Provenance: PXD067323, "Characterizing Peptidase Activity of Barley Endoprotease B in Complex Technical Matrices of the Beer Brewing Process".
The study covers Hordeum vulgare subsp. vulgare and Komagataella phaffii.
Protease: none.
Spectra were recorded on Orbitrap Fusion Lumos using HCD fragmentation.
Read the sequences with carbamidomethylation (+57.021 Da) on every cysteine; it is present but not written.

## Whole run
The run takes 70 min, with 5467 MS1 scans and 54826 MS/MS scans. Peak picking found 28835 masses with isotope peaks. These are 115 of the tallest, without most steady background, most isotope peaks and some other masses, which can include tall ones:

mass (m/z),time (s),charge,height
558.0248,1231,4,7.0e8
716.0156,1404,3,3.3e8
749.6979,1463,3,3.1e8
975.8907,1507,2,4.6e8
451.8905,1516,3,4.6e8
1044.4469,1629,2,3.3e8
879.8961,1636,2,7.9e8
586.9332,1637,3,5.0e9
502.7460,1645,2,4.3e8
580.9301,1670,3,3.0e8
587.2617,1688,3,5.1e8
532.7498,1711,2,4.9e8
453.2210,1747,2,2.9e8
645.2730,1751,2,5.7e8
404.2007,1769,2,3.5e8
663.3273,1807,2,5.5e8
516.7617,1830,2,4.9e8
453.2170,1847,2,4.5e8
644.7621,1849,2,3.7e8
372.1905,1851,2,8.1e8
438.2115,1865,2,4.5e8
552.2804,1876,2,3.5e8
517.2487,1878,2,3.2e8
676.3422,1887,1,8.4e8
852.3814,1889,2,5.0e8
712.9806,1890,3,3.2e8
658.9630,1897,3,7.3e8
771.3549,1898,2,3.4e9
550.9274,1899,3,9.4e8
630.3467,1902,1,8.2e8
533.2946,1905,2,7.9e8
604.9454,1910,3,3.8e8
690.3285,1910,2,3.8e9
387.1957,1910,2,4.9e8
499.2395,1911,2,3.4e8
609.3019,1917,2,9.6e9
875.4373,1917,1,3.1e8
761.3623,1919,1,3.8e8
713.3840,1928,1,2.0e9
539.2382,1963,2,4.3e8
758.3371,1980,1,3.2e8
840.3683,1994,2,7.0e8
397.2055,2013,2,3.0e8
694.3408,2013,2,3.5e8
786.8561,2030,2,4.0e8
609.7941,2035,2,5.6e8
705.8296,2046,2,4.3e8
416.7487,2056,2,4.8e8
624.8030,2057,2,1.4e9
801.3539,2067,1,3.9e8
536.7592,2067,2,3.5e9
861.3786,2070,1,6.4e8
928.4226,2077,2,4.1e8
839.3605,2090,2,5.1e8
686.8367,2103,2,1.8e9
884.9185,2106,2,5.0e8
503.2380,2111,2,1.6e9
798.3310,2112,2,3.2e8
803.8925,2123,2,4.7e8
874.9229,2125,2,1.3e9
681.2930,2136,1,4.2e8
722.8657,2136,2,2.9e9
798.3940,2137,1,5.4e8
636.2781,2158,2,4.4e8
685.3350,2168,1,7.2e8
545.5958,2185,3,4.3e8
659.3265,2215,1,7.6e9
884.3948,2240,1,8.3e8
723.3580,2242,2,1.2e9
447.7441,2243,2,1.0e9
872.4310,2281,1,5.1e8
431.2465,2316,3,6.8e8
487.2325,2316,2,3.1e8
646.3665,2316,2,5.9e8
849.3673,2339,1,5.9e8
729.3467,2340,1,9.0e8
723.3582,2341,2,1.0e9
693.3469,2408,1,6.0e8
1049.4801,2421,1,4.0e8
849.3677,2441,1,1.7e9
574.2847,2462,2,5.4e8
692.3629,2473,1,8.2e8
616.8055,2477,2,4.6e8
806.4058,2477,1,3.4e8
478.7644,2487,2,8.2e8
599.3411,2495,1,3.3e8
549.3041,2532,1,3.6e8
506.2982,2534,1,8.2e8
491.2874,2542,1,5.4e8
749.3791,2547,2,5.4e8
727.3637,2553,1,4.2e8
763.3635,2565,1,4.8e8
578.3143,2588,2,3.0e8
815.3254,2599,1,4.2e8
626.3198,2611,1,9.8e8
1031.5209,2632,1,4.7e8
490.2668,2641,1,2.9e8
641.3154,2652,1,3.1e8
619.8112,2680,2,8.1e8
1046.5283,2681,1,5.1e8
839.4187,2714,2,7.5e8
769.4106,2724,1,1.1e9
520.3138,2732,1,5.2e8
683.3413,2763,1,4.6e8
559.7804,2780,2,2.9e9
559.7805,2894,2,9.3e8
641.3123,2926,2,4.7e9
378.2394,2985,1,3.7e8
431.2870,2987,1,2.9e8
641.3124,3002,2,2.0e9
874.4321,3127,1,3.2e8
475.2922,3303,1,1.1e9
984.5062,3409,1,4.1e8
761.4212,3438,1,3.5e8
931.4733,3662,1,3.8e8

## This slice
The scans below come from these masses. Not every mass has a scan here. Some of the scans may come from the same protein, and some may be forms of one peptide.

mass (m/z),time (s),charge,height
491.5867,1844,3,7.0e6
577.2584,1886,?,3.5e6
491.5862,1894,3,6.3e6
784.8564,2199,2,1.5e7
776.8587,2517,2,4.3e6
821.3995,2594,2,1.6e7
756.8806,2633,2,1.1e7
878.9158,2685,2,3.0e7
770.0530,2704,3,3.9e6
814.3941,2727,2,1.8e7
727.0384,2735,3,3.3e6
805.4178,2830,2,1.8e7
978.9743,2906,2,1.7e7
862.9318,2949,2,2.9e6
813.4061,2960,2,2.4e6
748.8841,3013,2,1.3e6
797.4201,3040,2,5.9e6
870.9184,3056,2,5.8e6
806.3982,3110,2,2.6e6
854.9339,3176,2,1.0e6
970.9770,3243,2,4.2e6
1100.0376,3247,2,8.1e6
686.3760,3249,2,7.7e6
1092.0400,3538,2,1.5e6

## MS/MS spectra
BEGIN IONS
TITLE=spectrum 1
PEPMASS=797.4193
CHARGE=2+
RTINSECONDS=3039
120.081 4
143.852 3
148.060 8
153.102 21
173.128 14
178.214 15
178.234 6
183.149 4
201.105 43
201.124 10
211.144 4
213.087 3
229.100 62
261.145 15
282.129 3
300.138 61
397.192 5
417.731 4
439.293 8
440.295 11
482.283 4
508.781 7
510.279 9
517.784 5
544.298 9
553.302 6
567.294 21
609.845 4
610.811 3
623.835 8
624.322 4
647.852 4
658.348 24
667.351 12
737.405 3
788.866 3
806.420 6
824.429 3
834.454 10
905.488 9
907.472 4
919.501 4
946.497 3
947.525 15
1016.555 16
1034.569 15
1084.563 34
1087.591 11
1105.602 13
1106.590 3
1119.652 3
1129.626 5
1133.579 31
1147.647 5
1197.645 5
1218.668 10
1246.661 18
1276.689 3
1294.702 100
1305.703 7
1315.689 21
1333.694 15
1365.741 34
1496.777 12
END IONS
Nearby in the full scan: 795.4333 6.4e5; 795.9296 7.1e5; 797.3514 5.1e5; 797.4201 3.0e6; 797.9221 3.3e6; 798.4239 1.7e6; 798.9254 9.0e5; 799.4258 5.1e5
Labelled peaks: [(148.060, "y1 +E"), (261.145, "y2 +I"), (1084.563, "y10"), (1197.645, "y11 +L"), (1294.702, "y12 +P"), (647.852, "y12^2"), (1365.741, "y13 +A"), (1496.777, "y14 +M"), (229.100, "b2 +PM"), (300.138, "b3 +A"), (397.192, "b4 +P"), (510.279, "b5 +L"), (1133.579, "b11"), (567.294, "b11^2"), (1246.661, "b12 +I"), (623.835, "b12^2"), (1333.694, "b13 +S"), (667.351, "b13^2"), (1276.689, "y12-H2O"), (282.129, "b3-H2O"), (1315.689, "b13-H2O"), (658.348, "b13-H2O^2"), (201.105, "a2"), (482.283, "a5"), (1218.668, "a12"), (1305.703, "a13"), (173.128, "int. IS-CO"), (183.149, "int. PL-CO"), (201.124, "int. IS"), (211.144, "int. PL")]
Candidates:
1. PMAPLPRSGPEISIE (0.99)

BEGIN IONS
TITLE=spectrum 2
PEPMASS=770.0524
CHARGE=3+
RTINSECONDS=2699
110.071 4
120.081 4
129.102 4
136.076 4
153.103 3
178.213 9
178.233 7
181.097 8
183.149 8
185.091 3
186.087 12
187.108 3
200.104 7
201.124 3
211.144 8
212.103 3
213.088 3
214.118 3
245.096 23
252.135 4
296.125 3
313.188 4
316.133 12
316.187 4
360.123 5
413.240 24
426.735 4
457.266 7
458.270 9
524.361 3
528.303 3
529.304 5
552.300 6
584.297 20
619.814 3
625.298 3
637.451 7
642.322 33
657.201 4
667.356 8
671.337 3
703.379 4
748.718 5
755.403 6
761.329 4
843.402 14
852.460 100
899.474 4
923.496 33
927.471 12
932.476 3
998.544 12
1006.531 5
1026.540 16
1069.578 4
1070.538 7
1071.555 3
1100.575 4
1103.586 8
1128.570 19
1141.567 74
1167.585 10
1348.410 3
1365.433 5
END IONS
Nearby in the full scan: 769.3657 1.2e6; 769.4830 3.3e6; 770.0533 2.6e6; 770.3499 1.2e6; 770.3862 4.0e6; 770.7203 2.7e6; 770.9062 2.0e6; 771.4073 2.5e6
Labelled peaks: [(642.322, "y6"), (755.403, "y7 +L"), (852.460, "y8 +P"), (426.735, "y8^2"), (923.496, "y9 +A"), (1070.538, "y10 +M(ox)"), (1167.585, "y11 +P"), (584.297, "y11^2"), (186.087, "b2 +AN"), (667.356, "b6"), (927.471, "b8 +PY"), (1026.540, "b9 +V"), (1141.567, "b10 +D"), (619.814, "b11^2 +P"), (625.298, "y6-NH3"), (1006.531, "y10-CH4SO"), (1103.586, "y11-CH4SO"), (552.300, "y11-CH4SO^2"), (899.474, "a8"), (998.544, "a9"), (748.718, "precursor-CH4SO^3"), (183.149, "int. LP-CO"), (185.091, "int. DP-CO"), (211.144, "int. LP"), (213.088, "int. DP"), (245.096, "int. PM(ox)"), (316.133, "int. PM(ox)A"), (360.123, "int. DPM(ox)"), (136.076, "immonium Y")]
Candidates:
1. ANLPRDPYVDPM(ox)APLPRSGPE (0.99)

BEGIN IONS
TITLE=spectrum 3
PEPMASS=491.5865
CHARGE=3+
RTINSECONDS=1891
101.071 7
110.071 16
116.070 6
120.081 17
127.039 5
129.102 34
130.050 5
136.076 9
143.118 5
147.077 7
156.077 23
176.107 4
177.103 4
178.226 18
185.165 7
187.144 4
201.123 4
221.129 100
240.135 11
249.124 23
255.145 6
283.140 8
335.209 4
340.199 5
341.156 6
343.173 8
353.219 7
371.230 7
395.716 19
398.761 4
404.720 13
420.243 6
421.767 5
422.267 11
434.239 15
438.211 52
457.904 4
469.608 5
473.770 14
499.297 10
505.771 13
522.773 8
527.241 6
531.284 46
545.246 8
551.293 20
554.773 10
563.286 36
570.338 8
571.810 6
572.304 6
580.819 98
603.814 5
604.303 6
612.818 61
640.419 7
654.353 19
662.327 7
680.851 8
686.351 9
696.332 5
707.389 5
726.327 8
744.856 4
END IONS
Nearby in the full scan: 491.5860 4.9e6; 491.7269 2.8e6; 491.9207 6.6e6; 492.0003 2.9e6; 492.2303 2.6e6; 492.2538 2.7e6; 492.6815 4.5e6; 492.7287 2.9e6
Labelled peaks: [(499.297, "y4"), (570.338, "y5 +A"), (707.389, "y6 +H"), (505.771, "y8^2 +RM(ox)"), (563.286, "y9^2 +D"), (612.818, "y10^2 +V"), (686.351, "y11^2 +F"), (457.904, "y11^3"), (249.124, "b2 +TF"), (255.145, "y2-NH3"), (473.770, "y8-CH4SO^2"), (531.284, "y9-CH4SO^2"), (554.773, "y9-NH3^2"), (580.819, "y10-CH4SO^2"), (603.814, "y10-H2O^2"), (604.303, "y10-NH3^2"), (654.353, "y11-CH4SO^2"), (221.129, "a2"), (110.071, "immonium H"), (120.081, "immonium F")]
Candidates:
1. TFVDRM(ox)HANLPR (0.99)

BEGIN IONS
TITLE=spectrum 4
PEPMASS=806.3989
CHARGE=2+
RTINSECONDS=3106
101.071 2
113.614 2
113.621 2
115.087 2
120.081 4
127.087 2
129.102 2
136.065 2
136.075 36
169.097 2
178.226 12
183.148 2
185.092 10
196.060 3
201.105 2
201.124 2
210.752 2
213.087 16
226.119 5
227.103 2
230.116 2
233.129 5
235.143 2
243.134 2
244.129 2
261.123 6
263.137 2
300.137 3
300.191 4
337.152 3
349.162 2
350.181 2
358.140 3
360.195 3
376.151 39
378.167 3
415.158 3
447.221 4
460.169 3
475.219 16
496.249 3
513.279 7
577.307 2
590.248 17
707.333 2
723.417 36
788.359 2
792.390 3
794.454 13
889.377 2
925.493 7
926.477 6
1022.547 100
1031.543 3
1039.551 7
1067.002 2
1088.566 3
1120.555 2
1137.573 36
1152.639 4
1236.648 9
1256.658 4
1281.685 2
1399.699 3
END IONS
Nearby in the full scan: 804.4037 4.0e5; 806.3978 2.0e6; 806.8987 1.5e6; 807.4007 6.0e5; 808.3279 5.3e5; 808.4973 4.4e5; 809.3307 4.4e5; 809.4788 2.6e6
Labelled peaks: [(513.279, "y5"), (723.417, "y7 +PL"), (794.454, "y8 +A"), (925.493, "y9 +M"), (1022.547, "y10 +P"), (1137.573, "y11 +D"), (1236.648, "y12 +V"), (1399.699, "y13 +Y"), (213.087, "b2 +DP"), (376.151, "b3 +Y"), (475.219, "b4 +V"), (590.248, "b5 +D"), (889.377, "b8 +PMA"), (496.249, "y5-NH3"), (1120.555, "y11-NH3"), (358.140, "b3-H2O"), (185.092, "a2"), (447.221, "a4"), (169.097, "int. AP"), (233.129, "int. PY-CO"), (235.143, "int. YV-CO"), (261.123, "int. PY"), (263.137, "int. YV"), (300.137, "int. PMA"), (360.195, "int. PYV"), (378.167, "int. YVD"), (136.075, "immonium Y")]
Candidates:
1. DPYVDPMAPLPRSGP (0.99)

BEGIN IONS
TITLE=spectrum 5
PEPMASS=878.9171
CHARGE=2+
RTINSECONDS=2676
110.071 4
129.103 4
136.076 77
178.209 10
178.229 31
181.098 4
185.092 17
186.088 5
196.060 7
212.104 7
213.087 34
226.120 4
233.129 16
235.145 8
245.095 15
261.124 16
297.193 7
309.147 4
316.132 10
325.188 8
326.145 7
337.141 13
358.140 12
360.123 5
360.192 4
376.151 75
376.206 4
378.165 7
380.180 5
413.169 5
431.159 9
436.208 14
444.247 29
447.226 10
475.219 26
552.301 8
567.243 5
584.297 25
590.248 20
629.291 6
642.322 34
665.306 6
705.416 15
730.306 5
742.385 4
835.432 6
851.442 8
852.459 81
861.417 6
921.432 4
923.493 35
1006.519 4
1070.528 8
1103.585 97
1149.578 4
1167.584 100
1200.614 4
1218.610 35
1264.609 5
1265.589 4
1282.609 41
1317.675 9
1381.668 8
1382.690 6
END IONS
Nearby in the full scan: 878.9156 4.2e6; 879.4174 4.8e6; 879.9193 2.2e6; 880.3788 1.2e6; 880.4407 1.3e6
Compared with scan 2, the neutral mass is about 551.32 Da lighter. The peaks in common include scan 2's y6, y8, y9, y10, y11 and y11^2. Shifted by that mass: scan 2's b8 to 376.151 (b3 here), b9 to 475.219 (b4 here), b10 to 590.248 (b5 here).
Labelled peaks: [(642.322, "y6"), (852.459, "y8 +PL"), (923.493, "y9 +A"), (1070.528, "y10 +M(ox)"), (1167.584, "y11 +P"), (584.297, "y11^2"), (1282.609, "y12 +D"), (1381.668, "y13 +V"), (213.087, "b2 +DP"), (376.151, "b3 +Y"), (475.219, "b4 +V"), (590.248, "b5 +D"), (835.432, "y8-NH3"), (1103.585, "y11-CH4SO"), (1149.578, "y11-H2O"), (1218.610, "y12-CH4SO"), (1264.609, "y12-H2O"), (1265.589, "y12-NH3"), (1317.675, "y13-CH4SO"), (358.140, "b3-H2O"), (185.092, "a2"), (447.226, "a4"), (233.129, "int. PY-CO"), (245.095, "int. PM(ox)"), (261.124, "int. PY"), (316.132, "int. PM(ox)A"), (360.123, "int. DPM(ox)"), (360.192, "int. PYV"), (378.165, "int. YVD"), (431.159, "int. DPM(ox)A"), (136.076, "immonium Y")]
Candidates:
1. DPYVDPM(ox)APLPRSGPE (0.99)

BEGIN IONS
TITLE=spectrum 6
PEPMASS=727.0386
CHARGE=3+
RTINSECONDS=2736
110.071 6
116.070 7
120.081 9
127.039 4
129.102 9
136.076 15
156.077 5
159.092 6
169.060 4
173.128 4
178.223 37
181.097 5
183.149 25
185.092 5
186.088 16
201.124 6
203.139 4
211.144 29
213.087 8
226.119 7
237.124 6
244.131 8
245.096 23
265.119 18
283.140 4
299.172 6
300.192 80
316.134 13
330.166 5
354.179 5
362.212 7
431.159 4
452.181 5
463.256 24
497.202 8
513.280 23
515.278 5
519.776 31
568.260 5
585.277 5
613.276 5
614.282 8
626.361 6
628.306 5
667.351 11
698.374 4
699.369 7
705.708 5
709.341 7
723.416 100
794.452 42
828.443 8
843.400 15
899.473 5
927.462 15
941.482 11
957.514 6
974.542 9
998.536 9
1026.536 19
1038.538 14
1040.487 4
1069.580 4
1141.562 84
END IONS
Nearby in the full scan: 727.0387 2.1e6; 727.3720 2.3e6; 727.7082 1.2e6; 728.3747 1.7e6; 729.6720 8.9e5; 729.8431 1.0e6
Compared with scan 2, the neutral mass is about 129.04 Da lighter. Recurring here: that scan's b2, b6, b8, b9 and b10. Moved by the same mass, divided by the ion's charge: scan 2's y6 to 513.280 (y5 here), y7 to 626.361 (y6 here), y8 to 723.416 (y7 here), y8^2 to 362.212 (y7^2 here), y9 to 794.452 (y8 here).
Labelled peaks: [(116.070, "y1 +P"), (513.280, "y5"), (626.361, "y6 +L"), (723.416, "y7 +P"), (362.212, "y7^2"), (794.452, "y8 +A"), (941.482, "y9 +M(ox)"), (1038.538, "y10 +P"), (519.776, "y10^2"), (186.088, "b2 +AN"), (299.172, "b3 +L"), (667.351, "b6 +PRD"), (927.462, "b8 +PY"), (1026.536, "b9 +V"), (1141.562, "b10 +D"), (974.542, "y10-CH4SO"), (169.060, "b2-NH3"), (899.473, "a8"), (998.536, "a9"), (705.708, "precursor-CH4SO^3"), (183.149, "int. LP-CO"), (185.092, "int. DP-CO"), (211.144, "int. LP"), (213.087, "int. DP"), (245.096, "int. PM(ox)"), (316.134, "int. PM(ox)A"), (431.159, "int. DPM(ox)A"), (136.076, "immonium Y")]
Candidates:
1. ANLPRDPYVDPM(ox)APLPRSGP (0.99)

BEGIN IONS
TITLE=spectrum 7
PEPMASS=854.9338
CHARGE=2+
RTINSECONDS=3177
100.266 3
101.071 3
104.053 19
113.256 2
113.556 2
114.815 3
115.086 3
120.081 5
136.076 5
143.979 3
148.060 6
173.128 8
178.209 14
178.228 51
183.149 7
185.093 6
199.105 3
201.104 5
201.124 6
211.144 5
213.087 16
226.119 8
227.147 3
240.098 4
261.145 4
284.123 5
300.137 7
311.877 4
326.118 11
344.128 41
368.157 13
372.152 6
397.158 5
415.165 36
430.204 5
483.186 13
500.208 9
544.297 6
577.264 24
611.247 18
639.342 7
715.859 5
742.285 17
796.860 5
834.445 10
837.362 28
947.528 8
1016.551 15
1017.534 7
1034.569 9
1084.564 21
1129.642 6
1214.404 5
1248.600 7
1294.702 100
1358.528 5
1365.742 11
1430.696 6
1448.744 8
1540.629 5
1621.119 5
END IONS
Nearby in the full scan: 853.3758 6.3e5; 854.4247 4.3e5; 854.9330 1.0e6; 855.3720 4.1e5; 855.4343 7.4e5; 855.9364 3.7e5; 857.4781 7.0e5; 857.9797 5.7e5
Relative to scan 1, the neutral mass is about 115.03 Da heavier. The peaks in common include scan 1's y1, y2, y10, y12 and y13. Shifted by that mass: scan 1's b2 to 344.128 (b3 here), b3 to 415.165 (b4 here), b11 to 1248.600 (b12 here).
Labelled peaks: [(148.060, "y1 +E"), (261.145, "y2 +I"), (1084.564, "y10"), (1294.702, "y12 +PL"), (1365.742, "y13 +A"), (213.087, "b2 +DP"), (344.128, "b3 +M"), (415.165, "b4 +A"), (1248.600, "b12"), (639.342, "y12-NH3^2"), (326.118, "b3-H2O"), (397.158, "b4-H2O"), (715.859, "b14-H2O^2"), (185.093, "a2"), (173.128, "int. IS-CO"), (183.149, "int. PL-CO"), (201.124, "int. IS"), (211.144, "int. PL"), (284.123, "int. GPE"), (300.137, "int. PMA"), (104.053, "immonium M")]
Candidates:
1. DPMAPLPRSGPEISIE (0.90)

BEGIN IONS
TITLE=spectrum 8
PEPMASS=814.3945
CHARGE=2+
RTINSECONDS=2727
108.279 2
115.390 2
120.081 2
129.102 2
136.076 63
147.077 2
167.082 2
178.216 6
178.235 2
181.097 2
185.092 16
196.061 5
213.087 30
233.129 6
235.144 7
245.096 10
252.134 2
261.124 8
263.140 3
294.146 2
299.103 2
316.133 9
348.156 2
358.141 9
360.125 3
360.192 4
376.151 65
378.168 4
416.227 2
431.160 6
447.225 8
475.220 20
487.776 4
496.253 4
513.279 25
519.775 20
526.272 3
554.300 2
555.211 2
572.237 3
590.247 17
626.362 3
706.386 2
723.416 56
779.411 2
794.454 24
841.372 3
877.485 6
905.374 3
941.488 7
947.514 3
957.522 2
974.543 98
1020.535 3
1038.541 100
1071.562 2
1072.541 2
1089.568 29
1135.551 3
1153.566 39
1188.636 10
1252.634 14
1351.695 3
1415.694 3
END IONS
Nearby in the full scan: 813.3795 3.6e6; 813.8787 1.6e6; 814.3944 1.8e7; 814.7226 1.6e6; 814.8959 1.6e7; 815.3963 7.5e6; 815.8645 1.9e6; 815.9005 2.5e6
Relative to scan 4, the neutral mass is about 15.99 Da heavier. Recurring here: that scan's b2, b3, b4, b5, y5, y7 and y8. Moved by the same mass: scan 4's b8 to 905.374, y9 to 941.488, y10 to 1038.541, y11 to 1153.566, y12 to 1252.634.
Labelled peaks: [(416.227, "y4"), (513.279, "y5 +P"), (626.362, "y6 +L"), (723.416, "y7 +P"), (794.454, "y8 +A"), (941.488, "y9 +M(ox)"), (1038.541, "y10 +P"), (519.775, "y10^2"), (1153.566, "y11 +D"), (1252.634, "y12 +V"), (1415.694, "y13 +Y"), (213.087, "b2 +DP"), (376.151, "b3 +Y"), (475.220, "b4 +V"), (590.247, "b5 +D"), (905.374, "b8 +PM(ox)A"), (496.253, "y5-NH3"), (706.386, "y7-NH3"), (877.485, "y9-CH4SO"), (974.543, "y10-CH4SO"), (1020.535, "y10-H2O"), (487.776, "y10-CH4SO^2"), (1089.568, "y11-CH4SO"), (1135.551, "y11-H2O"), (1188.636, "y12-CH4SO"), (1351.695, "y13-CH4SO"), (358.141, "b3-H2O"), (572.237, "b5-H2O"), (841.372, "b8-CH4SO"), (185.092, "a2"), (348.156, "a3"), (447.225, "a4"), (233.129, "int. PY-CO"), (235.144, "int. YV-CO"), (245.096, "int. PM(ox)"), (261.124, "int. PY"), (263.140, "int. YV"), (316.133, "int. PM(ox)A"), (360.125, "int. DPM(ox)"), (360.192, "int. PYV"), (378.168, "int. YVD"), (431.160, "int. DPM(ox)A"), (526.272, "int. PM(ox)APL"), (136.076, "immonium Y")]
Candidates:
1. DPYVDPM(ox)APLPRSGP (0.99)

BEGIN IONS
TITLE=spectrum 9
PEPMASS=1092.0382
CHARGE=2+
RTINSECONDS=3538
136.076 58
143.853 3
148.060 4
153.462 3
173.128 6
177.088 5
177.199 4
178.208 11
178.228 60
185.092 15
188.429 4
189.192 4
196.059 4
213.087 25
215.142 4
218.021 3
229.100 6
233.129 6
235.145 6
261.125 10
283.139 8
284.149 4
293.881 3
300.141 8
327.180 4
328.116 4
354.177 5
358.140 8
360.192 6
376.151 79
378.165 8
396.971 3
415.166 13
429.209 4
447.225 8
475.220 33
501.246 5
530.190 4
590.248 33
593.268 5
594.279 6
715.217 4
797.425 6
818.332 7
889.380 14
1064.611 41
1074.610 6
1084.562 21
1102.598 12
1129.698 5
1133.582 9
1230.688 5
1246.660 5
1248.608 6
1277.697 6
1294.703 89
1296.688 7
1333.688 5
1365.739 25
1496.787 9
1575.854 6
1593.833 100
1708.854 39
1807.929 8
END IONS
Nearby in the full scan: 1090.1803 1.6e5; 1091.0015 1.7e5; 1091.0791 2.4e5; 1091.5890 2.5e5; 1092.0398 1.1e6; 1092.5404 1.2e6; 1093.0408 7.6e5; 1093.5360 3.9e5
Relative to scan 7, this peptide measures about 474.21 Da heavier. Shared peaks include that scan's b2, y1, y10, y12 and y13. Moved by the same mass: that scan's b3 to 818.332 (b7 here), b4 to 889.380 (b8 here).
Labelled peaks: [(148.060, "y1 +E"), (1084.562, "y10"), (1294.703, "y12 +PL"), (1365.739, "y13 +A"), (1496.787, "y14 +M"), (1593.833, "y15 +P"), (797.425, "y15^2"), (1708.854, "y16 +D"), (1807.929, "y17 +V"), (213.087, "b2 +DP"), (376.151, "b3 +Y"), (475.220, "b4 +V"), (590.248, "b5 +D"), (818.332, "b7 +PM"), (889.380, "b8 +A"), (358.140, "b3-H2O"), (185.092, "a2"), (447.225, "a4"), (229.100, "int. PM"), (233.129, "int. PY-CO"), (261.125, "int. PY"), (300.141, "int. PMA"), (360.192, "int. PYV"), (378.165, "int. YVD"), (415.166, "int. DPMA"), (136.076, "immonium Y")]
Candidates:
1. DPYVDPMAPLPRSGPEISIE (0.90)

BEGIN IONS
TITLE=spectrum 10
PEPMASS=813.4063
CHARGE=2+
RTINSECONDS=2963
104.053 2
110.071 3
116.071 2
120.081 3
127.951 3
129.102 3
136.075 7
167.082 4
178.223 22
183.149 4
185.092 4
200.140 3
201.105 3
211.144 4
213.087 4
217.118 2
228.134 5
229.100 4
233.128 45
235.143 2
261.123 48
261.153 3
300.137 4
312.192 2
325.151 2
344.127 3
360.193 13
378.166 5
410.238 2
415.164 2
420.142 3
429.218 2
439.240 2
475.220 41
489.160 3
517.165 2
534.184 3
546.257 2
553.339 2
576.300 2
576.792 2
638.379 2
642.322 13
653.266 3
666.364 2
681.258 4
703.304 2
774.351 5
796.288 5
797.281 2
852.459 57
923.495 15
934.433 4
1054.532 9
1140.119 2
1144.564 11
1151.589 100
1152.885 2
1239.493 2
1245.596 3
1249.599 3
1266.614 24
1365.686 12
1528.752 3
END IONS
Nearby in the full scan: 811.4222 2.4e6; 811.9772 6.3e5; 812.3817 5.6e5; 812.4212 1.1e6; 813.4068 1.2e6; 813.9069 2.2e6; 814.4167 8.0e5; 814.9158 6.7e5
Compared with scan 5, the neutral mass is about 131.02 Da lighter. Recurring here: that scan's y6, y8 and y9. Shifted by that mass: scan 5's y12 to 1151.589 (y11 here).
Labelled peaks: [(642.322, "y6"), (852.459, "y8 +PL"), (923.495, "y9 +A"), (1054.532, "y10 +M"), (1151.589, "y11 +P"), (576.300, "y11^2"), (1266.614, "y12 +D"), (1365.686, "y13 +V"), (1528.752, "y14 +Y"), (261.123, "b2 +PY"), (360.193, "b3 +V"), (475.220, "b4 +D"), (774.351, "b7 +PMA"), (1249.599, "y12-NH3"), (233.128, "a2"), (183.149, "int. PL-CO"), (185.092, "int. DP-CO"), (201.105, "int. PM-CO"), (211.144, "int. PL"), (213.087, "int. DP"), (229.100, "int. PM"), (300.137, "int. PMA"), (344.127, "int. DPM"), (378.166, "int. YVD"), (415.164, "int. DPMA"), (104.053, "immonium M"), (136.075, "immonium Y")]
Candidates:
1. PYVDPMAPLPRSGPE (0.99)

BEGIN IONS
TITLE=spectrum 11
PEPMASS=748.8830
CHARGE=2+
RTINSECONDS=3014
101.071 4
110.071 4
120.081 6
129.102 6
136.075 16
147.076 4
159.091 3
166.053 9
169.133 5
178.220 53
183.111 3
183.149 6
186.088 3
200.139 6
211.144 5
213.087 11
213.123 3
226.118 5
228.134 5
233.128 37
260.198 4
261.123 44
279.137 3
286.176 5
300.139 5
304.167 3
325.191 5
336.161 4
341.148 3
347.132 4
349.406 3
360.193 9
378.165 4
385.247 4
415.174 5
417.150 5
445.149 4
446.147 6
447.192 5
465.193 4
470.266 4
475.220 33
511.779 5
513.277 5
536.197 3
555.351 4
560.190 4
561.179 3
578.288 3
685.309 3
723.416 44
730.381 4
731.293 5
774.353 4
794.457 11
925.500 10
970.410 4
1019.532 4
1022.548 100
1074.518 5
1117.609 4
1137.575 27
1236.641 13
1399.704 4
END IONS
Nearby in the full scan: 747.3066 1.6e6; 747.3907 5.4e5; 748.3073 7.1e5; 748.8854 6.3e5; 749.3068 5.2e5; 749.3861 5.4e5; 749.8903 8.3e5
Compared with scan 4, this peptide measures about 115.03 Da lighter. Recurring here: that scan's y5, y7, y8, y9, y10, y11, y12 and y13. Moved by the same mass: that scan's b3 to 261.123 (b2 here), b4 to 360.193 (b3 here), b5 to 475.220 (b4 here), b8 to 774.353 (b7 here).
Labelled peaks: [(513.277, "y5"), (723.416, "y7 +PL"), (794.457, "y8 +A"), (925.500, "y9 +M"), (1022.548, "y10 +P"), (511.779, "y10^2"), (1137.575, "y11 +D"), (1236.641, "y12 +V"), (1399.704, "y13 +Y"), (261.123, "b2 +PY"), (360.193, "b3 +V"), (475.220, "b4 +D"), (774.353, "b7 +PMA"), (685.309, "b6-H2O"), (233.128, "a2"), (183.149, "int. PL-CO"), (211.144, "int. PL"), (213.087, "int. DP"), (300.139, "int. PMA"), (378.165, "int. YVD"), (136.075, "immonium Y")]
Candidates:
1. PYVDPMAPLPRSGP (0.99)

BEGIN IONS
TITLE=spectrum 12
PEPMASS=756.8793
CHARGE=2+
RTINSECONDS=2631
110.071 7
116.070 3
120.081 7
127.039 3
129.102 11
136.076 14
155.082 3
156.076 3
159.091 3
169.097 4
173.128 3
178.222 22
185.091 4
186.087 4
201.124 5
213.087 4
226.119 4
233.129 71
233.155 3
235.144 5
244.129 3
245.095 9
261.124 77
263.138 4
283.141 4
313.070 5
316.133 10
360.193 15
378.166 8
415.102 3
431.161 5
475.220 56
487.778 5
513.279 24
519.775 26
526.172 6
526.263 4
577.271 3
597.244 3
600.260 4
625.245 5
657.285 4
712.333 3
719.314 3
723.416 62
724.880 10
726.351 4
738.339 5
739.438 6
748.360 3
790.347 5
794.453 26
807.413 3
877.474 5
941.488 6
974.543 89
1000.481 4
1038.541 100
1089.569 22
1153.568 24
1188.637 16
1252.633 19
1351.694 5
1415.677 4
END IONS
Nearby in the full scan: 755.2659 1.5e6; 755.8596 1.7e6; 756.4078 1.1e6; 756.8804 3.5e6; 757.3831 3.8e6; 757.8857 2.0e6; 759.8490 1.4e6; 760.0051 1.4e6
Relative to scan 11, the neutral mass is about 15.99 Da heavier. The peaks in common include scan 11's b2, b3, b4, y5, y7 and y8. Shifted by that mass, divided by the ion's charge: scan 11's b7 to 790.347, y9 to 941.488, y10 to 1038.541, y10^2 to 519.775, y11 to 1153.568.
Labelled peaks: [(116.070, "y1 +P"), (513.279, "y5"), (723.416, "y7 +PL"), (794.453, "y8 +A"), (941.488, "y9 +M(ox)"), (1038.541, "y10 +P"), (519.775, "y10^2"), (1153.568, "y11 +D"), (1252.633, "y12 +V"), (261.124, "b2 +PY"), (360.193, "b3 +V"), (475.220, "b4 +D"), (719.314, "b6 +PM(ox)"), (790.347, "b7 +A"), (1000.481, "b9 +PL"), (155.082, "y2-H2O"), (974.543, "y10-CH4SO"), (487.778, "y10-CH4SO^2"), (1089.569, "y11-CH4SO"), (1188.637, "y12-CH4SO"), (1351.694, "y13-CH4SO"), (726.351, "b7-CH4SO"), (233.129, "a2"), (724.880, "precursor-CH4SO^2"), (748.360, "precursor-NH3^2"), (169.097, "int. AP"), (185.091, "int. DP-CO"), (213.087, "int. DP"), (235.144, "int. YV-CO"), (245.095, "int. PM(ox)"), (263.138, "int. YV"), (316.133, "int. PM(ox)A"), (378.166, "int. YVD"), (431.161, "int. DPM(ox)A"), (136.076, "immonium Y")]
Candidates:
1. PYVDPM(ox)APLPRSGP (0.99)

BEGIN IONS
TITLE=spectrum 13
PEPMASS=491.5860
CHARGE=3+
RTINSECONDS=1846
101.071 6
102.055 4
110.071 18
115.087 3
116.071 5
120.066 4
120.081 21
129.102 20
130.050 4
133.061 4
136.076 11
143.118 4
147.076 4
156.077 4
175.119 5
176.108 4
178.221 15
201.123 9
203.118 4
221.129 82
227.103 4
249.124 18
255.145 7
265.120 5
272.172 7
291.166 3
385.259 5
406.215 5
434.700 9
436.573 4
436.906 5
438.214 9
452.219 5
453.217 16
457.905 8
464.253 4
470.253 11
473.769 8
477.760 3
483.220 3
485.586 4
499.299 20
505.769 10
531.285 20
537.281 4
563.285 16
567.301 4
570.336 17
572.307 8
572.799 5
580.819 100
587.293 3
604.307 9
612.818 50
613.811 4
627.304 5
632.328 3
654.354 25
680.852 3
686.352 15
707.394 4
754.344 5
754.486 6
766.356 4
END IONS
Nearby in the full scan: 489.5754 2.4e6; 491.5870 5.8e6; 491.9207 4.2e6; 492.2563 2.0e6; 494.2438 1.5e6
Same precursor as scan 3. Shared peaks include scan 3's y4, y5, y6, y8^2, y9^2, y10^2, y11^2 and y11^3.
Labelled peaks: [(175.119, "y1 +R"), (272.172, "y2 +P"), (385.259, "y3 +L"), (499.299, "y4 +N"), (570.336, "y5 +A"), (707.394, "y6 +H"), (505.769, "y8^2 +RM(ox)"), (563.285, "y9^2 +D"), (612.818, "y10^2 +V"), (686.352, "y11^2 +F"), (457.905, "y11^3"), (249.124, "b2 +TF"), (766.356, "b6"), (255.145, "y2-NH3"), (473.769, "y8-CH4SO^2"), (531.285, "y9-CH4SO^2"), (580.819, "y10-CH4SO^2"), (604.307, "y10-NH3^2"), (654.354, "y11-CH4SO^2"), (221.129, "a2"), (470.253, "precursor-CH4SO^3"), (485.586, "precursor-H2O^3"), (110.071, "immonium H"), (120.081, "immonium F")]
Candidates:
1. TFVDRM(ox)HANLPR (0.99)

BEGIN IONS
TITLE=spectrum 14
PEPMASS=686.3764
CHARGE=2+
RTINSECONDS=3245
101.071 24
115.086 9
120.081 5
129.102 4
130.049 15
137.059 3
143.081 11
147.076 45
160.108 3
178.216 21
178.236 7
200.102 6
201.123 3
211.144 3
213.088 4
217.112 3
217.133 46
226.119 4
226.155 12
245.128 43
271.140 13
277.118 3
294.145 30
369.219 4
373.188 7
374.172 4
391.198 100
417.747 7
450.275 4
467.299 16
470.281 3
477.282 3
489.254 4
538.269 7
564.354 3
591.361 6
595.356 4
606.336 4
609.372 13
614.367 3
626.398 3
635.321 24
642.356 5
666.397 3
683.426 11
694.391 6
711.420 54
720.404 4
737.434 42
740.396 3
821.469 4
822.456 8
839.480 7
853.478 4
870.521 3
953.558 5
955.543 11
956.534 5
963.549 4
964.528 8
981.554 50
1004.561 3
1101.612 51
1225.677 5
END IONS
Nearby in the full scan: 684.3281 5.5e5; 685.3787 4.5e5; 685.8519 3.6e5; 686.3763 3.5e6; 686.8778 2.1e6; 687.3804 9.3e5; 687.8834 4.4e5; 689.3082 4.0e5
Labelled peaks: [(147.076, "y1 +Q"), (294.145, "y2 +F"), (391.198, "y3 +P"), (538.269, "y4 +F"), (635.321, "y5 +P"), (1004.561, "y8 +KLQ"), (1101.612, "y9 +P"), (143.081, "b2 +AA"), (271.140, "b3 +Q"), (609.372, "b6 +PKL"), (737.434, "b7 +Q"), (369.219, "b7^2"), (417.747, "b8^2 +P"), (981.554, "b9 +F"), (1225.677, "b11 +PF"), (130.049, "y1-NH3"), (277.118, "y2-NH3"), (373.188, "y3-H2O"), (374.172, "y3-NH3"), (591.361, "b6-H2O"), (720.404, "b7-NH3"), (963.549, "b9-H2O"), (964.528, "b9-NH3"), (115.086, "a2"), (953.558, "a9"), (200.102, "int. AQ"), (217.133, "int. PF-CO"), (226.119, "int. QP"), (226.155, "int. PK"), (245.128, "int. PF"), (467.299, "int. QPKL"), (489.254, "int. PFPF"), (564.354, "int. PKLQP"), (711.420, "int. PKLQPF"), (101.071, "immonium Q"), (120.081, "immonium F")]
Candidates:
1. AAQPKLQPFPFQ (0.99)

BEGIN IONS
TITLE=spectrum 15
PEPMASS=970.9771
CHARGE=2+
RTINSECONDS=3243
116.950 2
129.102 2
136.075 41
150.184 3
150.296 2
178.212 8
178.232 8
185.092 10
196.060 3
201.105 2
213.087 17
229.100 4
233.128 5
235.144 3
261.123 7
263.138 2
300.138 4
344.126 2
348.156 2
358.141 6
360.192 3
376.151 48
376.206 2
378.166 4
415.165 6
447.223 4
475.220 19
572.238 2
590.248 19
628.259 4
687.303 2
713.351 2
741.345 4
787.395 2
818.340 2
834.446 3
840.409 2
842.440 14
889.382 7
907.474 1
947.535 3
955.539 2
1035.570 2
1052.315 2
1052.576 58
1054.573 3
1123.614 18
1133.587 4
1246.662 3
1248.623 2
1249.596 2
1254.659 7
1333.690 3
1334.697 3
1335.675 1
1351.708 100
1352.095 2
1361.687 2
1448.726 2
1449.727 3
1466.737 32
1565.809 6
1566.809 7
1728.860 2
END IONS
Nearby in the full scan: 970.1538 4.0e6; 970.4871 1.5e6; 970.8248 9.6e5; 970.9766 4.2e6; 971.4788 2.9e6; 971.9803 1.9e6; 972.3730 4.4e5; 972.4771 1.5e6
Compared with scan 9, this peptide measures about 242.12 Da lighter. Recurring here: that scan's b2, b3, b4, b5, b7 and b8. Shifted by that mass: that scan's y10 to 842.440 (y8 here), y12 to 1052.576 (y10 here), y13 to 1123.614 (y11 here), y14 to 1254.659 (y12 here), y15 to 1351.708 (y13 here).
Labelled peaks: [(842.440, "y8"), (1052.576, "y10 +PL"), (1123.614, "y11 +A"), (1254.659, "y12 +M"), (1351.708, "y13 +P"), (1466.737, "y14 +D"), (1565.809, "y15 +V"), (1728.860, "y16 +Y"), (213.087, "b2 +DP"), (376.151, "b3 +Y"), (475.220, "b4 +V"), (590.248, "b5 +D"), (687.303, "b6 +P"), (818.340, "b7 +M"), (889.382, "b8 +A"), (1333.690, "y13-H2O"), (1334.697, "y13-NH3"), (1448.726, "y14-H2O"), (358.141, "b3-H2O"), (572.238, "b5-H2O"), (185.092, "a2"), (348.156, "a3"), (447.223, "a4"), (201.105, "int. PM-CO"), (229.100, "int. PM"), (233.128, "int. PY-CO"), (235.144, "int. YV-CO"), (261.123, "int. PY"), (263.138, "int. YV"), (300.138, "int. PMA"), (344.126, "int. DPM"), (360.192, "int. PYV"), (378.166, "int. YVD"), (415.165, "int. DPMA"), (136.075, "immonium Y"), (1449.727, "y14-H2O isotope"), (1566.809, "y15 isotope")]
Candidates:
1. DPYVDPMAPLPRSGPEIS (0.99)

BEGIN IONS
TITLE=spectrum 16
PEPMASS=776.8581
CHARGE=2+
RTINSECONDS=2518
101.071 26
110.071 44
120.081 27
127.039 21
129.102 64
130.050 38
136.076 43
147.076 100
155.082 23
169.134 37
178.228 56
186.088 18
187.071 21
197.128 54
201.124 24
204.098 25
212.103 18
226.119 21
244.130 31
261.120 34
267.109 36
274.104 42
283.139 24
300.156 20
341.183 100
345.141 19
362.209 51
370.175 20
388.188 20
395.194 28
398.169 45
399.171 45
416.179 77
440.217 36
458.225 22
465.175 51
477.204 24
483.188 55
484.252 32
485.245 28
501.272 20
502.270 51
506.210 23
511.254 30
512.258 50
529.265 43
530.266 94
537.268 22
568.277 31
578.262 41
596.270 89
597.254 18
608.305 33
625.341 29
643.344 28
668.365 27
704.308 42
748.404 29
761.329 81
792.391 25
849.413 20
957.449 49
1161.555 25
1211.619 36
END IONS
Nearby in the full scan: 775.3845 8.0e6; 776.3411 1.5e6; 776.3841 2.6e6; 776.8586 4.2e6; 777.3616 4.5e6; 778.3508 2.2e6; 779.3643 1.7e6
Labelled peaks: [(147.076, "y1 +Q"), (204.098, "y2 +G"), (261.120, "y3 +G"), (506.210, "y6 +GGM"), (704.308, "y8 +PT"), (761.329, "y9 +G"), (957.449, "y11 +PV"), (267.109, "b2 +EH"), (483.188, "b4 +TD"), (596.270, "b5 +L"), (792.391, "b7 +PV"), (849.413, "b8 +G"), (1161.555, "b12"), (130.050, "y1-NH3"), (186.088, "y2-H2O"), (187.071, "y2-NH3"), (465.175, "b4-H2O"), (578.262, "b5-H2O"), (568.277, "a5"), (101.071, "immonium Q"), (110.071, "immonium H")]
Candidates:
1. EHTDLPVGPTGGMGGQ (0.99)

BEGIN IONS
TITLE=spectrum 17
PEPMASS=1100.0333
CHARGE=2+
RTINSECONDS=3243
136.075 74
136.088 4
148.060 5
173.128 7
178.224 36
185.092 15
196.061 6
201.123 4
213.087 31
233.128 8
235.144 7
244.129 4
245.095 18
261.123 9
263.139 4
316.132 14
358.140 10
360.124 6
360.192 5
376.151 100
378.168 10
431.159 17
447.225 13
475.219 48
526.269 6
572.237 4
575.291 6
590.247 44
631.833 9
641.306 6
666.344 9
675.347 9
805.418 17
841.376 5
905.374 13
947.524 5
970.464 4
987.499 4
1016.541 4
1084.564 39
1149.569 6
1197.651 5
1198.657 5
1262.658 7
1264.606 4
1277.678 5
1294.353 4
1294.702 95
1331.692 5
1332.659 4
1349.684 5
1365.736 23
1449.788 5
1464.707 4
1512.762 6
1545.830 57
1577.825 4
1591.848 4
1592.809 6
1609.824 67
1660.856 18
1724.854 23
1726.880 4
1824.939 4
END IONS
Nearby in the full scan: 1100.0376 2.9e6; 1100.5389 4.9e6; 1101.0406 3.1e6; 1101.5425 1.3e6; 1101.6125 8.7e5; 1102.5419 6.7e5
Relative to scan 9, this peptide measures about 15.99 Da heavier. Shared peaks include that scan's b2, b3, b4, b5, y1, y10, y12 and y13. Shifted by that mass, divided by the ion's charge: scan 9's b8 to 905.374, y14 to 1512.762, y15 to 1609.824, y15^2 to 805.418, y16 to 1724.854.
Labelled peaks: [(148.060, "y1 +E"), (1084.564, "y10"), (1197.651, "y11 +L"), (1294.702, "y12 +P"), (1365.736, "y13 +A"), (1512.762, "y14 +M(ox)"), (1609.824, "y15 +P"), (805.418, "y15^2"), (1724.854, "y16 +D"), (213.087, "b2 +DP"), (376.151, "b3 +Y"), (475.219, "b4 +V"), (590.247, "b5 +D"), (905.374, "b8 +PM(ox)A"), (1277.678, "y12-NH3"), (1545.830, "y15-CH4SO"), (1592.809, "y15-NH3"), (1660.856, "y16-CH4SO"), (358.140, "b3-H2O"), (572.237, "b5-H2O"), (841.376, "b8-CH4SO"), (185.092, "a2"), (447.225, "a4"), (173.128, "int. IS-CO"), (201.123, "int. IS"), (233.128, "int. PY-CO"), (235.144, "int. YV-CO"), (245.095, "int. PM(ox)"), (261.123, "int. PY"), (263.139, "int. YV"), (316.132, "int. PM(ox)A"), (360.124, "int. DPM(ox)"), (360.192, "int. PYV"), (378.168, "int. YVD"), (431.159, "int. DPM(ox)A"), (526.269, "int. PM(ox)APL"), (136.075, "immonium Y"), (1198.657, "y11 isotope")]
Candidates:
1. DPYVDPM(ox)APLPRSGPEISIE (0.99)

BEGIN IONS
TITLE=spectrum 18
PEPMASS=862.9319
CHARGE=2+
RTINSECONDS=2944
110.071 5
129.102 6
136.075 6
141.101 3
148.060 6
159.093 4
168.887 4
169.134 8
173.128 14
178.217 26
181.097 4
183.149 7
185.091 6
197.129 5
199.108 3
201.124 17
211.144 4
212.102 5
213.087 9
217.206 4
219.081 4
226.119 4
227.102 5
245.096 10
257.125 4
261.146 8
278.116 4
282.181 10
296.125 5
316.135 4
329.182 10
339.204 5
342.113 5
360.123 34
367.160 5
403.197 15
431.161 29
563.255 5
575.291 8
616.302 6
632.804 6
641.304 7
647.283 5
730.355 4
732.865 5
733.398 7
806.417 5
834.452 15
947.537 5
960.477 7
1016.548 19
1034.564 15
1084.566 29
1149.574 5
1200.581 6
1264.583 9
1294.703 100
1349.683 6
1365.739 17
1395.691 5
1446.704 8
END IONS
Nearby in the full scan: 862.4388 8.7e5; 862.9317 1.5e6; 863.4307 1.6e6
Relative to scan 7, the neutral mass is about 16.00 Da heavier. Recurring here: scan 7's b2, y1, y2, y10, y12 and y13. Moved by the same mass: that scan's b3 to 360.123, b4 to 431.161.
Labelled peaks: [(148.060, "y1 +E"), (261.146, "y2 +I"), (1084.566, "y10"), (1294.703, "y12 +PL"), (1365.739, "y13 +A"), (213.087, "b2 +DP"), (360.123, "b3 +M(ox)"), (431.161, "b4 +A"), (641.304, "b6 +PL"), (632.804, "b12^2"), (732.865, "b14^2 +IS"), (296.125, "b3-CH4SO"), (342.113, "b3-H2O"), (367.160, "b4-CH4SO"), (1446.704, "b14-H2O"), (185.091, "a2"), (173.128, "int. IS-CO"), (183.149, "int. PL-CO"), (199.108, "int. PE-CO"), (201.124, "int. IS"), (211.144, "int. PL"), (219.081, "int. M(ox)A"), (227.102, "int. PE"), (245.096, "int. PM(ox)"), (282.181, "int. APL"), (316.135, "int. PM(ox)A")]
Candidates:
1. DPM(ox)APLPRSGPEISIE (0.90)

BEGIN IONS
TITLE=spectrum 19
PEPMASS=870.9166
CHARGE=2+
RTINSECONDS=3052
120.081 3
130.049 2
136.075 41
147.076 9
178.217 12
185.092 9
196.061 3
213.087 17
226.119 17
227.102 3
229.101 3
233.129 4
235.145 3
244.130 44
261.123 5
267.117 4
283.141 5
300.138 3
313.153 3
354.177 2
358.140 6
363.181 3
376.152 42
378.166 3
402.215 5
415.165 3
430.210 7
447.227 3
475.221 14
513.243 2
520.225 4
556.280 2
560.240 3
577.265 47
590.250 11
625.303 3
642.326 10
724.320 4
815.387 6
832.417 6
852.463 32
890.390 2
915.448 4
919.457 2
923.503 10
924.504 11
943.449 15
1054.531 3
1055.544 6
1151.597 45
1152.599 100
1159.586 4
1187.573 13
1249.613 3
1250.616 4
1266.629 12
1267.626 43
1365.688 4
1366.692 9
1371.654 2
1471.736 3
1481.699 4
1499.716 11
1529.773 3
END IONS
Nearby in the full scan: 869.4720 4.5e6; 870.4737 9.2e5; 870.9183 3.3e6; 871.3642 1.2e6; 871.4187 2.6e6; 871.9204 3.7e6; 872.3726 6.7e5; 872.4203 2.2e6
Compared with scan 5, the neutral mass is about 16.00 Da lighter. The peaks in common include that scan's b2, b3, b4, b5, y6, y8 and y9. Moved by the same mass: scan 5's y10 to 1054.531, y11 to 1151.597, y12 to 1266.629, y13 to 1365.688.
Labelled peaks: [(642.326, "y6"), (852.463, "y8 +PL"), (923.503, "y9 +A"), (1054.531, "y10 +M"), (1151.597, "y11 +P"), (1266.629, "y12 +D"), (1365.688, "y13 +V"), (213.087, "b2 +DP"), (376.152, "b3 +Y"), (475.221, "b4 +V"), (590.250, "b5 +D"), (130.049, "y1-H2O"), (227.102, "y2-H2O"), (625.303, "y6-NH3"), (1249.613, "y12-NH3"), (358.140, "b3-H2O"), (185.092, "a2"), (447.227, "a4"), (300.138, "int. PMA"), (378.166, "int. YVD"), (415.165, "int. DPMA"), (136.075, "immonium Y"), (924.504, "y9 isotope"), (1250.616, "y12-NH3 isotope")]
Candidates:
1. DPYVDPMAPLPRSGPE (0.99)

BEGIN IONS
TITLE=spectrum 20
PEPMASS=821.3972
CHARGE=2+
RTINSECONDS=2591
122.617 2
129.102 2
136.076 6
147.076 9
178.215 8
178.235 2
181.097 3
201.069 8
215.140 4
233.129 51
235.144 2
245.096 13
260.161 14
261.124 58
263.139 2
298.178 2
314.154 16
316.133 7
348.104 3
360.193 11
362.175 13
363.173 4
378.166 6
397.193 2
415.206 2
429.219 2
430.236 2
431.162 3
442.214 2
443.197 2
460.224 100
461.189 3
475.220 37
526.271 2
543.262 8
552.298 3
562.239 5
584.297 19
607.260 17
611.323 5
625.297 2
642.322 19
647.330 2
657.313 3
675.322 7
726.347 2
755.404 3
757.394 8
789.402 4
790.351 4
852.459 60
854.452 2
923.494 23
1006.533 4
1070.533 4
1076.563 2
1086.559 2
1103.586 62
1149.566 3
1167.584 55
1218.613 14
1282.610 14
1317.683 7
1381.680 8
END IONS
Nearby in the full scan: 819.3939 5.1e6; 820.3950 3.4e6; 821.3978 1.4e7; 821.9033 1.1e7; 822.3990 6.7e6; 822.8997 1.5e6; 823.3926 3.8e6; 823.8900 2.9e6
Compared with scan 10, the neutral mass is about 15.98 Da heavier. Recurring here: scan 10's b2, b3, b4, y6, y8 and y9. Shifted by that mass, divided by the ion's charge: scan 10's b7 to 790.351, y10 to 1070.533, y11 to 1167.584, y11^2 to 584.297, y12 to 1282.610.
Labelled peaks: [(642.322, "y6"), (755.404, "y7 +L"), (852.459, "y8 +P"), (923.494, "y9 +A"), (1070.533, "y10 +M(ox)"), (1167.584, "y11 +P"), (584.297, "y11^2"), (1282.610, "y12 +D"), (1381.680, "y13 +V"), (261.124, "b2 +PY"), (360.193, "b3 +V"), (475.220, "b4 +D"), (790.351, "b7 +PM(ox)A"), (625.297, "y6-NH3"), (1006.533, "y10-CH4SO"), (1103.586, "y11-CH4SO"), (1149.566, "y11-H2O"), (552.298, "y11-CH4SO^2"), (1218.613, "y12-CH4SO"), (1317.683, "y13-CH4SO"), (726.347, "b7-CH4SO"), (233.129, "a2"), (789.402, "precursor-CH4SO^2"), (235.144, "int. YV-CO"), (245.096, "int. PM(ox)"), (263.139, "int. YV"), (316.133, "int. PM(ox)A"), (378.166, "int. YVD"), (429.219, "int. M(ox)APL"), (431.162, "int. DPM(ox)A"), (526.271, "int. PM(ox)APL"), (136.076, "immonium Y")]
Candidates:
1. PYVDPM(ox)APLPRSGPE (0.90)

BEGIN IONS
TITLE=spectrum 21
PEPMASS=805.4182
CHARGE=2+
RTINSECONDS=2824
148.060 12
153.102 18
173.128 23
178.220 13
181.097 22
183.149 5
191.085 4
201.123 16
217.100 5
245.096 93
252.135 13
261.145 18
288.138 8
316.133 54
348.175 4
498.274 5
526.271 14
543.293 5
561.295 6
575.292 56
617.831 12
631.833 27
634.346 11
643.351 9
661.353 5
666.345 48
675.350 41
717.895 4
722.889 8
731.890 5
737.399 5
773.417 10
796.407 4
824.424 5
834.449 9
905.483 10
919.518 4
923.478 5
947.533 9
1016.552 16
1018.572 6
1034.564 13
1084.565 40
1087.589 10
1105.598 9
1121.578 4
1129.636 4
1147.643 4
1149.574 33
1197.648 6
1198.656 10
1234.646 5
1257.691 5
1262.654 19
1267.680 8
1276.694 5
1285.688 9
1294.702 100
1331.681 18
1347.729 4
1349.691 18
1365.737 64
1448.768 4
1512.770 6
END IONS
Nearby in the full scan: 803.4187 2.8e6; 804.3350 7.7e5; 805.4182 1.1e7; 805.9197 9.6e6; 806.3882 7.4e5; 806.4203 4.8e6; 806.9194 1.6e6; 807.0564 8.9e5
Compared with scan 1, the neutral mass is about 16.00 Da heavier. Shared peaks include scan 1's y1, y2, y10, y11, y12 and y13. Shifted by that mass, divided by the ion's charge: that scan's b2 to 245.096, b3 to 316.133, b5 to 526.271, b11 to 1149.574, b11^2 to 575.292.
Labelled peaks: [(148.060, "y1 +E"), (261.145, "y2 +I"), (348.175, "y3 +S"), (1084.565, "y10"), (1197.648, "y11 +L"), (1294.702, "y12 +P"), (1365.737, "y13 +A"), (1512.770, "y14 +M(ox)"), (245.096, "b2 +PM(ox)"), (316.133, "b3 +A"), (526.271, "b5 +PL"), (923.478, "b9"), (1149.574, "b11 +PE"), (575.292, "b11^2"), (1262.654, "b12 +I"), (631.833, "b12^2"), (1349.691, "b13 +S"), (675.350, "b13^2"), (731.890, "b14^2 +I"), (1276.694, "y12-H2O"), (1347.729, "y13-H2O"), (1448.768, "y14-CH4SO"), (181.097, "b2-CH4SO"), (252.135, "b3-CH4SO"), (1198.656, "b12-CH4SO"), (1285.688, "b13-CH4SO"), (1331.681, "b13-H2O"), (666.345, "b13-H2O^2"), (722.889, "b14-H2O^2"), (217.100, "a2"), (288.138, "a3"), (498.274, "a5"), (1121.578, "a11"), (773.417, "precursor-CH4SO^2"), (796.407, "precursor-H2O^2"), (173.128, "int. IS-CO"), (201.123, "int. IS")]
Candidates:
1. PM(ox)APLPRSGPEISIE (0.99)

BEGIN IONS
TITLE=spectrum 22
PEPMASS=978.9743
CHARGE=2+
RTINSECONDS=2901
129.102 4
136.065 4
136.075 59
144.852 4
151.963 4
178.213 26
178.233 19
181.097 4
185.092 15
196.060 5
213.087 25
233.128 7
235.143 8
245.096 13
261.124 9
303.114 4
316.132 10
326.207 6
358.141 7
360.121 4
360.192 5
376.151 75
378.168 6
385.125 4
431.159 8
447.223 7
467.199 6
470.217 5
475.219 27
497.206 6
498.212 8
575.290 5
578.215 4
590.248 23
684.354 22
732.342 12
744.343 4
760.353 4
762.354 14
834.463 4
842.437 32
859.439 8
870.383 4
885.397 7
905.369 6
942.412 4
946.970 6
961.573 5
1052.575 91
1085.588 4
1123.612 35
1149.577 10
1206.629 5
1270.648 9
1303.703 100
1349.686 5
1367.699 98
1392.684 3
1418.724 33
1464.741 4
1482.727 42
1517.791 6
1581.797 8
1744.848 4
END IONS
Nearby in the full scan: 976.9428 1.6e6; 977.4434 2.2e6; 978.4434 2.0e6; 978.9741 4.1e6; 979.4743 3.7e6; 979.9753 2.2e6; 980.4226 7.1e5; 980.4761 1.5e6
Relative to scan 15, this peptide measures about 15.99 Da heavier. The peaks in common include that scan's b2, b3, b4, b5, y8, y10 and y11. Shifted by that mass: scan 15's b8 to 905.369, y12 to 1270.648, y13 to 1367.699, y14 to 1482.727, y15 to 1581.797.
Labelled peaks: [(842.437, "y8"), (1052.575, "y10 +PL"), (1123.612, "y11 +A"), (1270.648, "y12 +M(ox)"), (1367.699, "y13 +P"), (684.354, "y13^2"), (1482.727, "y14 +D"), (1581.797, "y15 +V"), (1744.848, "y16 +Y"), (213.087, "b2 +DP"), (376.151, "b3 +Y"), (475.219, "b4 +V"), (590.248, "b5 +D"), (905.369, "b8 +PM(ox)A"), (1303.703, "y13-CH4SO"), (1349.686, "y13-H2O"), (1418.724, "y14-CH4SO"), (1517.791, "y15-CH4SO"), (358.141, "b3-H2O"), (185.092, "a2"), (447.223, "a4"), (946.970, "precursor-CH4SO^2"), (233.128, "int. PY-CO"), (245.096, "int. PM(ox)"), (261.124, "int. PY"), (316.132, "int. PM(ox)A"), (360.121, "int. DPM(ox)"), (360.192, "int. PYV"), (378.168, "int. YVD"), (431.159, "int. DPM(ox)A"), (136.075, "immonium Y")]
Candidates:
1. DPYVDPM(ox)APLPRSGPEIS (0.90)

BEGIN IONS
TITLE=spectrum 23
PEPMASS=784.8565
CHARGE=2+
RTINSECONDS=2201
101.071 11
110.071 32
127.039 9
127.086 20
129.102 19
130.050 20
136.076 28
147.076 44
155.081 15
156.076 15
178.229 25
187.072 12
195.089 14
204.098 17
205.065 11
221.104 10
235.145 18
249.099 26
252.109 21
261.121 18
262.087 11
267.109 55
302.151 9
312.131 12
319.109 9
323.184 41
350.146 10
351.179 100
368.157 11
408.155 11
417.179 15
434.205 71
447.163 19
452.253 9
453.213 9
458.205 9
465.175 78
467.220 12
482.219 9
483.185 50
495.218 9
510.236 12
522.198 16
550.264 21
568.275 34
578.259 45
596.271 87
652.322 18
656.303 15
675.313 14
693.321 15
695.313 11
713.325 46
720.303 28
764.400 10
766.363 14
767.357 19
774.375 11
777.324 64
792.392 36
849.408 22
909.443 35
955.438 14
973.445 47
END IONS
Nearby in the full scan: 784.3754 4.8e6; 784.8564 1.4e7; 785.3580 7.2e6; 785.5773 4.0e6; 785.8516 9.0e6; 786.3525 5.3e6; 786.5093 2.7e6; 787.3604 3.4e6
Relative to scan 16, the neutral mass is about 16.00 Da heavier. The peaks in common include that scan's b2, b4, b5, b7, b8, y1, y2 and y3. Shifted by that mass: scan 16's y6 to 522.198, y8 to 720.303, y9 to 777.324, y11 to 973.445.
Labelled peaks: [(147.076, "y1 +Q"), (204.098, "y2 +G"), (261.121, "y3 +G"), (408.155, "y4 +M(ox)"), (465.175, "y5 +G"), (522.198, "y6 +G"), (720.303, "y8 +PT"), (777.324, "y9 +G"), (973.445, "y11 +PV"), (267.109, "b2 +EH"), (368.157, "b3 +T"), (483.185, "b4 +D"), (596.271, "b5 +L"), (693.321, "b6 +P"), (792.392, "b7 +V"), (849.408, "b8 +G"), (130.050, "y1-NH3"), (187.072, "y2-NH3"), (656.303, "y8-CH4SO"), (713.325, "y9-CH4SO"), (909.443, "y11-CH4SO"), (955.438, "y11-H2O"), (249.099, "b2-H2O"), (350.146, "b3-H2O"), (578.259, "b5-H2O"), (675.313, "b6-H2O"), (774.375, "b7-H2O"), (568.275, "a5"), (764.400, "a7"), (127.086, "int. GP-CO"), (155.081, "int. GP"), (205.065, "int. GM(ox)"), (262.087, "int. GGM(ox)"), (319.109, "int. GGM(ox)G"), (452.253, "int. PVGPT"), (101.071, "immonium Q"), (110.071, "immonium H")]
Candidates:
1. EHTDLPVGPTGGM(ox)GGQ (0.99)

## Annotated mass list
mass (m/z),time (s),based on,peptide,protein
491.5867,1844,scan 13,TFVDRM(ox)HANLPR,Bmyl
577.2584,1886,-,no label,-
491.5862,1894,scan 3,TFVDRM(ox)HANLPR,Bmyl
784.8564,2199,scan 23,EHTDLPVGPTGGM(ox)GGQ,Bmyl
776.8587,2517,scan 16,EHTDLPVGPTGGMGGQ,Bmyl
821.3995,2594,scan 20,PYVDPM(ox)APLPRSGPE,Bmyl
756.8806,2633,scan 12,PYVDPM(ox)APLPRSGP,Bmyl
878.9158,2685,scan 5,DPYVDPM(ox)APLPRSGPE,Bmyl
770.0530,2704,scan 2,ANLPRDPYVDPM(ox)APLPRSGPE,Bmyl
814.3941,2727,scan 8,DPYVDPM(ox)APLPRSGP,Bmyl
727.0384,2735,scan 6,ANLPRDPYVDPM(ox)APLPRSGP,Bmyl
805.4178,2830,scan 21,PM(ox)APLPRSGPEISIE,Bmyl
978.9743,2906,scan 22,DPYVDPM(ox)APLPRSGPEIS,Bmyl
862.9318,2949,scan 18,DPM(ox)APLPRSGPEISIE,Bmyl
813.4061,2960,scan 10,PYVDPMAPLPRSGPE,Bmyl
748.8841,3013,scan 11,PYVDPMAPLPRSGP,Bmyl
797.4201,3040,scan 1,PMAPLPRSGPEISIE,Bmyl
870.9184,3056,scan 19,DPYVDPMAPLPRSGPE,Bmyl
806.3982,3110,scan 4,DPYVDPMAPLPRSGP,Bmyl
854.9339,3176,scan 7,DPMAPLPRSGPEISIE,Bmyl
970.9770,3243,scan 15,DPYVDPMAPLPRSGPEIS,Bmyl
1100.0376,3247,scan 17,DPYVDPM(ox)APLPRSGPEISIE,Bmyl
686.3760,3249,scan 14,AAQPKLQPFPFQ,Bmyl
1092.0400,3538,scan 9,DPYVDPMAPLPRSGPEISIE,Bmyl

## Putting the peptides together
- Scans 1, 2, 3, 4, 5, 6, 7, 8, 9, 10, 11, 12, 13, 14, 15, 16, 17, 18, 19, 20, 21, 22 and 23: 13 peptides of Beta-amylase (Bmyl, A0A649UJ23, Hordeum vulgare). These scans cover residues 434-465 and 470-497 of its 535 residues.